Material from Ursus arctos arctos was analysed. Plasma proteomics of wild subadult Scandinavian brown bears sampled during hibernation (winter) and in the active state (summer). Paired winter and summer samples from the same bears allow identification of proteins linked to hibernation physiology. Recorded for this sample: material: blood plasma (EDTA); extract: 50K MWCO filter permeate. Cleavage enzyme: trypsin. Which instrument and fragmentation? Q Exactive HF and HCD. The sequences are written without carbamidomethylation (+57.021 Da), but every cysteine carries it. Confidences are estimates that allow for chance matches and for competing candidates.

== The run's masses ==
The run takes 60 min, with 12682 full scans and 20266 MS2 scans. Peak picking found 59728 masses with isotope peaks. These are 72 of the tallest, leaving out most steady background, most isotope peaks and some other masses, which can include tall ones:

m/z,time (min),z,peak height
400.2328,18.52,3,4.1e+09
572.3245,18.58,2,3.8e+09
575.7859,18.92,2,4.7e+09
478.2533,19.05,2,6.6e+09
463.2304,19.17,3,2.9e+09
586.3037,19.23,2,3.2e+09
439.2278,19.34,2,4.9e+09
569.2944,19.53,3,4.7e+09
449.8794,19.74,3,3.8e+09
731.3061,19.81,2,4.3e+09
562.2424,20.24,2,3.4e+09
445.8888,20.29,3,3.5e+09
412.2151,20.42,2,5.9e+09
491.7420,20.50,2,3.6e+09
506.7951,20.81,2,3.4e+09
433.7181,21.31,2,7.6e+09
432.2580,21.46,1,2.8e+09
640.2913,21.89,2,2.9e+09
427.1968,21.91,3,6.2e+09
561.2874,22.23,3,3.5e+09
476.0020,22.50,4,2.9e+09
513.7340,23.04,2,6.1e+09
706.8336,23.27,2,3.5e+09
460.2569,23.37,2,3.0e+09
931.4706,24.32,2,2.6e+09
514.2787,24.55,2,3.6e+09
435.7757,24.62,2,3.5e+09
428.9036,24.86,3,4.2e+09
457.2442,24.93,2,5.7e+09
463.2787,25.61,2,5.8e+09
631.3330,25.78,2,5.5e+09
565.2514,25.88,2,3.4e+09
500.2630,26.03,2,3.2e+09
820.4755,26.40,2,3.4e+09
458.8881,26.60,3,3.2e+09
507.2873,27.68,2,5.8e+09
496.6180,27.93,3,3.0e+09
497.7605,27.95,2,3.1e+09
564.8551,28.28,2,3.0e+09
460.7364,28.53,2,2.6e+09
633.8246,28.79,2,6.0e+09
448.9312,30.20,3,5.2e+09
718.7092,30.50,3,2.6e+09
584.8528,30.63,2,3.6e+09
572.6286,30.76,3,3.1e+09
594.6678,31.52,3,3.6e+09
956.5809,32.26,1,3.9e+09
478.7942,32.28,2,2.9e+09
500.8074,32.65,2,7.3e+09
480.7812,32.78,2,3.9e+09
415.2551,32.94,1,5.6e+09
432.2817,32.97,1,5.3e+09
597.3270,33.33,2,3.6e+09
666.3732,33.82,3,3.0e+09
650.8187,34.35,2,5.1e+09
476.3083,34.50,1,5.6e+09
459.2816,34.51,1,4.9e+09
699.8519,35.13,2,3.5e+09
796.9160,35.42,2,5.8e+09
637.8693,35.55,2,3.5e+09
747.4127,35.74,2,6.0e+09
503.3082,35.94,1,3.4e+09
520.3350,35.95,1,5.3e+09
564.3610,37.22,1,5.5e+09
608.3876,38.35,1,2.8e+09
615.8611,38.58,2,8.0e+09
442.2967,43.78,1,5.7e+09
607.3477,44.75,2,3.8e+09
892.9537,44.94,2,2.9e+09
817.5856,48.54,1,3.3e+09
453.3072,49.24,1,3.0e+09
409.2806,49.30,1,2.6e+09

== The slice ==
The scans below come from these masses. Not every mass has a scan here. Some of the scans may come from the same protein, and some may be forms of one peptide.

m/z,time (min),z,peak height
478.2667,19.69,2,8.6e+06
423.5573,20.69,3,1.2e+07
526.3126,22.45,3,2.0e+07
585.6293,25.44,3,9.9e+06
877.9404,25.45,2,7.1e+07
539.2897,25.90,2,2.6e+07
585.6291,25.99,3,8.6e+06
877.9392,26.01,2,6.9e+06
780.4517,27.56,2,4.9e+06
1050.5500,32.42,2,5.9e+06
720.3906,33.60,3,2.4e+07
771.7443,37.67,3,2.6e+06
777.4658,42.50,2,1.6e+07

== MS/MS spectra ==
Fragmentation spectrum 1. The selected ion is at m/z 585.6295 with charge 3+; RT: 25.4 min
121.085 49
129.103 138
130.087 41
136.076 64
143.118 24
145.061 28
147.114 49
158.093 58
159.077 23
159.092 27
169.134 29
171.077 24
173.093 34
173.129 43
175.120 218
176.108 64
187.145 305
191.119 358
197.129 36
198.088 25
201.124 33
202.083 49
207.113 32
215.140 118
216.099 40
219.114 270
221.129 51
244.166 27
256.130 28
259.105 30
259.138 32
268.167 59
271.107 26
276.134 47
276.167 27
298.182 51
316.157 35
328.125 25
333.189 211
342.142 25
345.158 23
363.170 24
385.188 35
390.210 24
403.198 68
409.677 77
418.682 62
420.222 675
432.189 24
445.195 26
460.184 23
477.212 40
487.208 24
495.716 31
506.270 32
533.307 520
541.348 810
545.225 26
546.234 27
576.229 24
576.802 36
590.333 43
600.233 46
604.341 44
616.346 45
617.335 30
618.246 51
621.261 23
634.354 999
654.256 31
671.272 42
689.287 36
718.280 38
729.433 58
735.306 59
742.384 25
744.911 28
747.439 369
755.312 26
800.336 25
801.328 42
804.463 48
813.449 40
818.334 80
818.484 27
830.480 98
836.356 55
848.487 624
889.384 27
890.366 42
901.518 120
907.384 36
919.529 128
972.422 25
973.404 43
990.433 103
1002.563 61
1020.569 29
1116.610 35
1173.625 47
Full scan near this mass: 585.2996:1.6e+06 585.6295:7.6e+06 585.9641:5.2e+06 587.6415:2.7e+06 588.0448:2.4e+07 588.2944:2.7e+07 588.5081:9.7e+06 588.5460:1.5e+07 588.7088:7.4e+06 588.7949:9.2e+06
Explained peaks:
- int GS, 145.061
- y1-NH3, 158.093
- int GT, 159.077
- int TA, 173.093
- int IS-CO, 173.129
- y1, 175.120
- int TL-CO, 187.145
- a2, 191.119
- int TL-H2O, 197.129
- int NT-H2O, 198.088
- int IS, 201.124
- int SN, 202.083
- int TL, 215.140
- int NT, 216.099
- b2, 219.114
- int GSN, 259.105
- y2-NH3, 259.138
- b3, 276.134
- y2, 276.167
- y3, 333.189
- b4-H2O, 345.158
- b4, 363.170
- y4-NH3, 403.198
- y4, 420.222
- b5-NH3, 460.184
- b5, 477.212
- y5, 533.307
- b6-H2O, 546.234
- y6-H2O, 616.346
- y6-NH3, 617.335
- b7, 621.261
- y6, 634.354
- b8-NH3, 718.280
- y7-H2O, 729.433
- b8, 735.306
- y7, 747.439
- y8-H2O, 830.480
- b9, 836.356
- y8, 848.487
- b10-H2O, 889.384
- b10-NH3, 890.366
- y9-H2O, 901.518
- b10, 907.384
- y9, 919.529
- b11-H2O, 990.433
- y10-H2O, 1002.563
- y10, 1020.569
- y11-H2O, 1116.610
- y12-H2O, 1173.625
Best candidate: FAGSNSGNTATLTISGTR [confident, 99%]

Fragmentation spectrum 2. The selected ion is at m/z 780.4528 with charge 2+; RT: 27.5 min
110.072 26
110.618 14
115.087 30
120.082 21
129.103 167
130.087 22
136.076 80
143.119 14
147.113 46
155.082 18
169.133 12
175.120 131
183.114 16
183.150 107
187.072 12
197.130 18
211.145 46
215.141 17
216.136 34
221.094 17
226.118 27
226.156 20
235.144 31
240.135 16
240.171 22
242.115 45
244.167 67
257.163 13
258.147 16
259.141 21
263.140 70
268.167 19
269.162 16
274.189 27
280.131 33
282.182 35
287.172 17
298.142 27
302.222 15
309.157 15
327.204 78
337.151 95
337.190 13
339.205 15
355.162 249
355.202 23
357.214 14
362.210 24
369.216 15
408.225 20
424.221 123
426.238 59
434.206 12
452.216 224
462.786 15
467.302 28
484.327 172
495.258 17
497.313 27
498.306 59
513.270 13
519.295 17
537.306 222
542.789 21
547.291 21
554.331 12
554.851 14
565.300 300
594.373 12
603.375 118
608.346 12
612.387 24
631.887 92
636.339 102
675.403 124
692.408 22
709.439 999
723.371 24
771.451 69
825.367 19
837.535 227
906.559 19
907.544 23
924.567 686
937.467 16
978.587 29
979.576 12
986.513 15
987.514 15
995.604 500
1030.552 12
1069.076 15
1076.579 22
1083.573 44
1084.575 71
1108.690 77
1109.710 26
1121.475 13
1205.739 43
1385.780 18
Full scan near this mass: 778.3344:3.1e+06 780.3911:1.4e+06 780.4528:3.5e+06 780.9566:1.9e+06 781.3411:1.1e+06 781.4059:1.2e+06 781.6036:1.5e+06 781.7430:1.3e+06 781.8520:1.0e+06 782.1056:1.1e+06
Explained peaks:
- int GP, 155.082
- y1, 175.120
- a2, 183.114
- int PL-CO, 183.150
- int PL, 211.145
- int SK, 216.136
- int PQ, 226.118
- int KP, 226.156
- int SGP, 242.115
- y2-NH3, 257.163
- int GPL, 268.167
- int ASK-H2O, 269.162
- y2, 274.189
- b3-H2O, 280.131
- int PLA, 282.182
- int ASK, 287.172
- b3, 298.142
- b4-H2O, 337.151
- int QPI, 339.205
- b4, 355.162
- int SGPL, 355.202
- int PLAS, 369.216
- a5, 424.221
- b9++, 426.238
- b5-H2O, 434.206
- b5, 452.216
- y8++, 462.786
- y4-NH3, 467.302
- y4, 484.327
- int PLASK, 497.313
- y9++, 498.306
- a6, 537.306
- b6-H2O, 547.291
- y10++, 554.851
- b6, 565.300
- y11-H2O++, 594.373
- y11++, 603.375
- a7, 608.346
- y5, 612.387
- y12++, 631.887
- b7, 636.339
- y13++, 675.403
- y6-NH3, 692.408
- y6, 709.439
- b8, 723.371
- precursor-H2O++, 771.451
- y7, 837.535
- y8-H2O, 906.559
- y8-NH3, 907.544
- y8, 924.567
- y9-NH3, 978.587
- y9, 995.604
- b11, 1076.579
- y10, 1108.690
- y11, 1205.739
- b14, 1385.780
Best candidate: (pyro)-QVSGPLASKPQPIVR [confident, 99%]

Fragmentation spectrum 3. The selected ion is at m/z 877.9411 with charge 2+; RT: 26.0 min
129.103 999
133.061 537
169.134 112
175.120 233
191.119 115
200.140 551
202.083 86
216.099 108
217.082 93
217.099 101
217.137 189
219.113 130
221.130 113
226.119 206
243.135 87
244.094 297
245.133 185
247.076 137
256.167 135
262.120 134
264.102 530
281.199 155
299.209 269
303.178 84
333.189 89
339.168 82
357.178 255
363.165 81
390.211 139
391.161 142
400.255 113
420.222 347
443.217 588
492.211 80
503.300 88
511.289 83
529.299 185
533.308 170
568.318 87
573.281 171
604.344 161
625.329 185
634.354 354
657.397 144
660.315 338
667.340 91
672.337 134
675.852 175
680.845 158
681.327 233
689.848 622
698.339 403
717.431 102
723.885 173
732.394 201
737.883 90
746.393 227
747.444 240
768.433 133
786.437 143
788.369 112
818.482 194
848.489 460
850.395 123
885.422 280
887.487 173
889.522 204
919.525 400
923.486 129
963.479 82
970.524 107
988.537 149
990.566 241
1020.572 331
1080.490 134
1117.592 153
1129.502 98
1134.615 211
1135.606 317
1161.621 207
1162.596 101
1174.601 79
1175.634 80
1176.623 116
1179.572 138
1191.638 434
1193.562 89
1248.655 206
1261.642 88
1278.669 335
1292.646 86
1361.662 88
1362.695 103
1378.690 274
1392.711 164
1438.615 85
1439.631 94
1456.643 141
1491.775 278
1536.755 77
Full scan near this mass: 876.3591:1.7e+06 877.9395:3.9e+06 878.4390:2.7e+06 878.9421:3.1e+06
Same neutral mass as scan 1, at another charge. Shared peaks include scan 1's y3, y4, y5, y6, y7, y8, y9 and y10.
Explained peaks:
- y1, 175.120
- a2, 191.119
- int AGS, 216.099
- b2, 219.113
- y3, 333.189
- b4, 363.165
- y4, 420.222
- y5, 533.308
- y6, 634.354
- y7, 747.444
- y8, 848.489
- y9, 919.525
- y10, 1020.572
- y11-NH3, 1117.592
- y11, 1134.615
- y12-NH3, 1174.601
- y12, 1191.638
- y13-NH3, 1261.642
- y13, 1278.669
- y14, 1392.711
- y16, 1536.755
Best candidate: FAGSNSGNTATLTISGTR [confident, 99%]

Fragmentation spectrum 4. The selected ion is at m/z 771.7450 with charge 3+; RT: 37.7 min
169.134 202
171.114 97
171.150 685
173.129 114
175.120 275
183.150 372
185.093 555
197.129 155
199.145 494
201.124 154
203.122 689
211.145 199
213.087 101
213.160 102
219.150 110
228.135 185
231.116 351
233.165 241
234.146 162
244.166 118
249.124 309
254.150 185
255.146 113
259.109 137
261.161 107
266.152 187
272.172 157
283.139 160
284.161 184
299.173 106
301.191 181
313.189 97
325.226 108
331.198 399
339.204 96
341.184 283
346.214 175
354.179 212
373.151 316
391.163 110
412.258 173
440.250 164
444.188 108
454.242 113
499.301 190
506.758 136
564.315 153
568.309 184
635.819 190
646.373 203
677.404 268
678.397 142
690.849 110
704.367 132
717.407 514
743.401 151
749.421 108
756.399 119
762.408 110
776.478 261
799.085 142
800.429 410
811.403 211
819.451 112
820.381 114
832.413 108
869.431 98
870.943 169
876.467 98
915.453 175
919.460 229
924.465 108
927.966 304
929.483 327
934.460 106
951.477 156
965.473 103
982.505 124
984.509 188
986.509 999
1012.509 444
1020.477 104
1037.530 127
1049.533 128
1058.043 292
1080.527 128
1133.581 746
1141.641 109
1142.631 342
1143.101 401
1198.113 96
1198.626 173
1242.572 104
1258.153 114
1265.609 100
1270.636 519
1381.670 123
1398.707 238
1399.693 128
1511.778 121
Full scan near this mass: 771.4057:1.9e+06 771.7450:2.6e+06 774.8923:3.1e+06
Explained peaks:
- a2, 171.150
- y1, 175.120
- b2, 199.145
- int GGL, 228.135
- y2-NH3, 255.146
- y2, 272.172
- b3, 346.214
- int DAFG, 391.163
- y5, 499.301
- y12++, 635.819
- y6, 646.373
- y13-H2O++, 690.849
- y7, 717.407
- y14++, 756.399
- y16++, 870.943
- y17-NH3++, 919.460
- y17++, 927.966
- y9, 929.483
- y18++, 984.509
- y10, 986.509
- y19-NH3++, 1049.533
- y19++, 1058.043
- y11, 1133.581
- y12, 1270.636
- y13-NH3, 1381.670
- y13, 1398.707
- y14, 1511.778
Best candidate: VVFLNTQLQHFGPDAFGGLPR [confident, 99%]

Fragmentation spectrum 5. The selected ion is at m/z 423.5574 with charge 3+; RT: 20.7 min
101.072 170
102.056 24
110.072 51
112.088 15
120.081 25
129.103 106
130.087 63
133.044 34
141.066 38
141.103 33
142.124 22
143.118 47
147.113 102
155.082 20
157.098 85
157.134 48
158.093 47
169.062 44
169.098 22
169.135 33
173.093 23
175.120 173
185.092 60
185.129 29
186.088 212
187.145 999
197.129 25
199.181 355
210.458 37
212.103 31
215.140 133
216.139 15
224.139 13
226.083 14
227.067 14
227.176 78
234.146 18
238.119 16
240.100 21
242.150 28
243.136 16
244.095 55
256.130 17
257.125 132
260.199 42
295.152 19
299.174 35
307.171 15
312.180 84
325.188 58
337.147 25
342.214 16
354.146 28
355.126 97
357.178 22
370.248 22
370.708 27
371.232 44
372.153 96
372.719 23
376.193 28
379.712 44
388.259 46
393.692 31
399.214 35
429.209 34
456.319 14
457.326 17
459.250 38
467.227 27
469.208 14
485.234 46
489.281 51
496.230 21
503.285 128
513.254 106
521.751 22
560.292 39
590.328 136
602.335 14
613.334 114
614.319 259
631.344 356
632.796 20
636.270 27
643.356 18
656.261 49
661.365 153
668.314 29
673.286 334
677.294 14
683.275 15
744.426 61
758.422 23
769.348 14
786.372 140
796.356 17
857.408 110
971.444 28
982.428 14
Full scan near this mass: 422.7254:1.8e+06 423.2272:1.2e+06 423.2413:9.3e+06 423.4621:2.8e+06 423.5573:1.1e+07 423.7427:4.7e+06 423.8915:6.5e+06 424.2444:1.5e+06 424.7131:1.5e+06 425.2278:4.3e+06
Explained peaks:
- imm H, 110.072
- imm R-NH3, 112.088
- imm C(cam), 133.044
- y1-NH3, 158.093
- y1, 175.120
- a2, 199.181
- b2, 227.176
- int ANA, 257.125
- y2-NH3, 295.152
- int IAN, 299.174
- y2, 312.180
- y5++, 337.147
- y6++, 393.692
- y3, 399.214
- y7++, 429.209
- y4-NH3, 496.230
- y4, 513.254
- y9++, 521.751
- y5-NH3, 656.261
- y5, 673.286
- y6-NH3, 769.348
- y6, 786.372
- y7, 857.408
- y8, 971.444
Best candidate: LIANALCNSHR [confident, 99%]

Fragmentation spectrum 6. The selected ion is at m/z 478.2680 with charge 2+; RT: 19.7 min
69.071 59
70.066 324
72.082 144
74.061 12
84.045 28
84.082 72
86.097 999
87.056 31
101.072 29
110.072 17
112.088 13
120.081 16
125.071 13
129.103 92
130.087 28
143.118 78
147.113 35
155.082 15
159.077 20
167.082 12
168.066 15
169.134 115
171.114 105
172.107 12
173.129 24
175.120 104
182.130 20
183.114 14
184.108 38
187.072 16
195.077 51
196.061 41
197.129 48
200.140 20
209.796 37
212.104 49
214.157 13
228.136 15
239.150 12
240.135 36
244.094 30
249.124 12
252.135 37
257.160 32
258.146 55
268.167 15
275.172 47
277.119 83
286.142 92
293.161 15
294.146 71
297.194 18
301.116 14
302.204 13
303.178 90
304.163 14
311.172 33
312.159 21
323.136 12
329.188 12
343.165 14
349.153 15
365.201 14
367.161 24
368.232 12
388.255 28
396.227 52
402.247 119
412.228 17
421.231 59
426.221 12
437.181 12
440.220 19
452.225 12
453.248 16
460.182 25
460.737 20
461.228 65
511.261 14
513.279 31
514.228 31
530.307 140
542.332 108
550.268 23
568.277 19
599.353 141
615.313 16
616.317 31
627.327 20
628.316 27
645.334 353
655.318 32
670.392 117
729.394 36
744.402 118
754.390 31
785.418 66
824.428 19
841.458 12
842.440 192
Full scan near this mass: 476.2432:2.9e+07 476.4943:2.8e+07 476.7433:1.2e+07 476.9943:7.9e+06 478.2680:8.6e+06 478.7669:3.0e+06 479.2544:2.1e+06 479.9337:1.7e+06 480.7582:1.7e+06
Explained peaks:
- imm P, 70.066
- imm Q-NH3, 84.045
- imm K-NH3, 84.082
- imm L/I, 86.097
- imm Q, 101.072
- y1-H2O, 129.103
- y1-NH3, 130.087
- a2, 143.118
- y1, 147.113
- int GP, 155.082
- int DA-CO, 159.077
- b2, 171.114
- int DA, 187.072
- int GDA, 244.094
- y2-H2O, 257.160
- a3, 258.146
- int PGL, 268.167
- y2, 275.172
- b3, 286.142
- int GDAG, 301.116
- y3, 388.255
- int PGLQ, 396.227
- y5, 542.332
- b7-H2O, 550.268
- b7, 568.277
- y6, 599.353
- y7, 670.392
- y8, 785.418
- y9-H2O, 824.428
- y9, 842.440
Best candidate: IGDAGPGLQK [confident, 99%]
Apparently also in the isolation window: NPVDQVQR, 2+, precursor 478.25. Ions: y1 175.120, b2 212.104, y2 303.178, b3 311.172, y3 402.247, y4 530.307, y5 645.334, y6 744.402, y7 841.458

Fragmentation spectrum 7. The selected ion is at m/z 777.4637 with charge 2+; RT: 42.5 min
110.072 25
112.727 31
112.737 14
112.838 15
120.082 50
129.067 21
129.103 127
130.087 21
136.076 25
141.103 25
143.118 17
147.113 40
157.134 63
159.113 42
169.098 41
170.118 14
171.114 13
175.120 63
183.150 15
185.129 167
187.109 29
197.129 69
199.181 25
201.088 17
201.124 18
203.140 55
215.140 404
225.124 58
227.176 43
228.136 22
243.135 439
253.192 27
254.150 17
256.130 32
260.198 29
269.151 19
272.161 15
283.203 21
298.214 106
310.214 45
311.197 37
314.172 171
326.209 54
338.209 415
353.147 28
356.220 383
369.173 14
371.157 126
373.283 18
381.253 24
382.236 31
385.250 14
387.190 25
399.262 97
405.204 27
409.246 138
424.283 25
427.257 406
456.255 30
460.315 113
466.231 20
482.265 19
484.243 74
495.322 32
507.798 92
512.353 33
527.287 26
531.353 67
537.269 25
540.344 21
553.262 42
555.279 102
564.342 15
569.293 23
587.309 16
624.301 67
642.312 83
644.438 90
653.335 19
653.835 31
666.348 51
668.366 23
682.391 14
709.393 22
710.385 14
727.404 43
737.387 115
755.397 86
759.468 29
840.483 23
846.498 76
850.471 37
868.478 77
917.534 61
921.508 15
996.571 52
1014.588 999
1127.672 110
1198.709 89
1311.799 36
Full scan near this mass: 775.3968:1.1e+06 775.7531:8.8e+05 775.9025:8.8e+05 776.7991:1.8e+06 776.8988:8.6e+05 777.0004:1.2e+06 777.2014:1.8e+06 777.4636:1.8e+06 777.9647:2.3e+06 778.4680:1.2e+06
Explained peaks:
- y1-H2O, 129.103
- y1-NH3, 130.087
- int PA-CO, 141.103
- y1, 147.113
- int LA-CO, 157.134
- int PA, 169.098
- int LA, 185.129
- int IL-CO, 199.181
- int SL, 201.124
- a2, 215.140
- b2-H2O, 225.124
- int IL, 227.176
- b2, 243.135
- int LAS-H2O, 254.150
- int PAS, 256.130
- y2, 260.198
- int LAS, 272.161
- int ILA, 298.214
- b3-H2O, 338.209
- b3, 356.220
- int PASD, 371.157
- y3, 373.283
- int ASDL, 387.190
- a4, 399.262
- b4-H2O, 409.246
- b4, 427.257
- y4, 460.315
- int PASDL, 484.243
- y10++, 507.798
- y5, 531.353
- b5, 540.344
- int PASDLA, 555.279
- y11++, 564.342
- y6, 644.438
- y7, 759.468
- y8, 846.498
- y9, 917.534
- y10-H2O, 996.571
- y10, 1014.588
- y11, 1127.672
- y12, 1198.709
- y13, 1311.799
Best candidate: EILALPASDLASLLK [confident, 99%]

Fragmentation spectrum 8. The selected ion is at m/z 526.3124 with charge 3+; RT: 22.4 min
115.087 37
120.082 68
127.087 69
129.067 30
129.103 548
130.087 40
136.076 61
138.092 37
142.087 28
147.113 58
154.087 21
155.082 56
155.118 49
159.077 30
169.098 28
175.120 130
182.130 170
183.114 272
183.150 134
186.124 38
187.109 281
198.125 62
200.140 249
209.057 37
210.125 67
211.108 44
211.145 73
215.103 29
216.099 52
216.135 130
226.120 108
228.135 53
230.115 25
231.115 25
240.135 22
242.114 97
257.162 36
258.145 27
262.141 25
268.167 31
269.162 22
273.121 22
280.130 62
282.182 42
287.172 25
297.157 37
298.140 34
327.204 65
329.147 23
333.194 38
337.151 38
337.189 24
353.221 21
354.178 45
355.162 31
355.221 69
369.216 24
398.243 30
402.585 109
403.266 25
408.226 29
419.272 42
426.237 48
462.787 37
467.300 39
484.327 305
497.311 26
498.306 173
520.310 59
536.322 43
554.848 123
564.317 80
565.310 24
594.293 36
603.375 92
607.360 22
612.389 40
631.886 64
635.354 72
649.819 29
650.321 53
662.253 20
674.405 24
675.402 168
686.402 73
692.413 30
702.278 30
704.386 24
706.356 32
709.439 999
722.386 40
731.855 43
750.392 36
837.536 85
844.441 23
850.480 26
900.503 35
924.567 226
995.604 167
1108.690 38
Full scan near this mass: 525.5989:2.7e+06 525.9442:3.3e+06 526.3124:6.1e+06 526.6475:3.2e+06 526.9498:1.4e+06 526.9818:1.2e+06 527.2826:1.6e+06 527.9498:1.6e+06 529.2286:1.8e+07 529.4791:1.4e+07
Compared with scan 2, the neutral mass is about 17.02 Da heavier. Recurring here: scan 2's y8++, y9, y9++, y10, y10++, y11++, y12++ and y13++.
Explained peaks:
- int GP-CO, 127.087
- int GP, 155.082
- int AS, 159.077
- int VS-H2O, 169.098
- y1, 175.120
- int PL-CO, 183.150
- int VS, 187.109
- int PQ-CO, 198.125
- a2, 200.140
- b2-H2O, 210.125
- b2-NH3, 211.108
- int PL, 211.145
- int SK, 216.135
- int PQ, 226.120
- b2, 228.135
- int SGP, 242.114
- y2-NH3, 257.162
- int GPL, 268.167
- int PLA, 282.182
- a3, 287.172
- b3-H2O, 297.157
- b3-NH3, 298.140
- b4-H2O, 354.178
- b4-NH3, 355.162
- y6++, 355.221
- int PLAS, 369.216
- y7++, 419.272
- b9-NH3++, 426.237
- y8++, 462.787
- y4-NH3, 467.300
- y4, 484.327
- int PLASK, 497.311
- y9++, 498.306
- precursor-H2O+++, 520.310
- y10++, 554.848
- b6-H2O, 564.317
- y11++, 603.375
- y5, 612.389
- y12++, 631.886
- b7-H2O, 635.354
- y13++, 675.402
- y6-NH3, 692.413
- y6, 709.439
- b8-H2O, 722.386
- y7, 837.536
- b9-H2O, 850.480
- y8, 924.567
- y9, 995.604
- y10, 1108.690
Best candidate: QVSGPLASKPQPIVR [confident, 99%]

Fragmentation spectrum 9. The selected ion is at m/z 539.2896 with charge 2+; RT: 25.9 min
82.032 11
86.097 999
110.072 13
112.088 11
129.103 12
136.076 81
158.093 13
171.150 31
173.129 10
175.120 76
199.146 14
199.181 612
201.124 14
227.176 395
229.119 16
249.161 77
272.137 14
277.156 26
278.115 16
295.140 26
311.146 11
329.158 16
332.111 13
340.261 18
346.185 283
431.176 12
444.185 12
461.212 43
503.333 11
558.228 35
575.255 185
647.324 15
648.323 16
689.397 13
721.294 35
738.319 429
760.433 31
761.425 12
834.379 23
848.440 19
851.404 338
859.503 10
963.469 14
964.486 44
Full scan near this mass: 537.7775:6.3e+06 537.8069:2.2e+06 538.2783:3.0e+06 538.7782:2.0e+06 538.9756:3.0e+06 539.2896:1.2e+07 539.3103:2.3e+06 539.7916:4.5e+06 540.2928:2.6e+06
Explained peaks:
- imm L/I, 86.097
- imm R-NH3, 112.088
- imm Y, 136.076
- y1-NH3, 158.093
- y1, 175.120
- a2, 199.181
- b2, 227.176
- int IY-CO, 249.161
- y2-NH3, 272.137
- int IY, 277.156
- int YN, 278.115
- y3-NH3, 329.158
- b3, 340.261
- y3, 346.185
- y4-NH3, 444.185
- y4, 461.212
- y5-NH3, 558.228
- y5, 575.255
- y6-NH3, 721.294
- y6, 738.319
- y7-NH3, 834.379
- y7, 851.404
- y8, 964.486
Best candidate: LLIYNDGNR [likely, 75%]

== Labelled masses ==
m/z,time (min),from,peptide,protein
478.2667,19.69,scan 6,IGDAGPGLQK,CA2
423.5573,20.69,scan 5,LIANALCNSHR,HABP2
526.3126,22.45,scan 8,QVSGPLASKPQPIVR,SHBG
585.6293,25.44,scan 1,FAGSNSGNTATLTISGTR,Ig-like domain-containing protein (A0A452SXD3)
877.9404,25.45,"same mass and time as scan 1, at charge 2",FAGSNSGNTATLTISGTR,Ig-like domain-containing protein (A0A452SXD3)
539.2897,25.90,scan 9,LLIYNDGNR (uncertain),-
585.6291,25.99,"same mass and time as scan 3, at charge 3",FAGSNSGNTATLTISGTR,Ig-like domain-containing protein (A0A452SXD3)
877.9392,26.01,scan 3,FAGSNSGNTATLTISGTR,Ig-like domain-containing protein (A0A452SXD3)
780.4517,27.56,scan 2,(pyro)-QVSGPLASKPQPIVR,SHBG
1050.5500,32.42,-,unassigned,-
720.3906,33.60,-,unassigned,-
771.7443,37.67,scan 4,VVFLNTQLQHFGPDAFGGLPR,CPN2
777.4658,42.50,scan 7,EILALPASDLASLLK,SHBG

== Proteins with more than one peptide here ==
- Scans 2, 7 and 8: 2 peptides of Sex hormone-binding globulin (SHBG, A0A452QA18, Ursus americanus). These scans cover residues 157-171 and 327-341 of its 404 residues.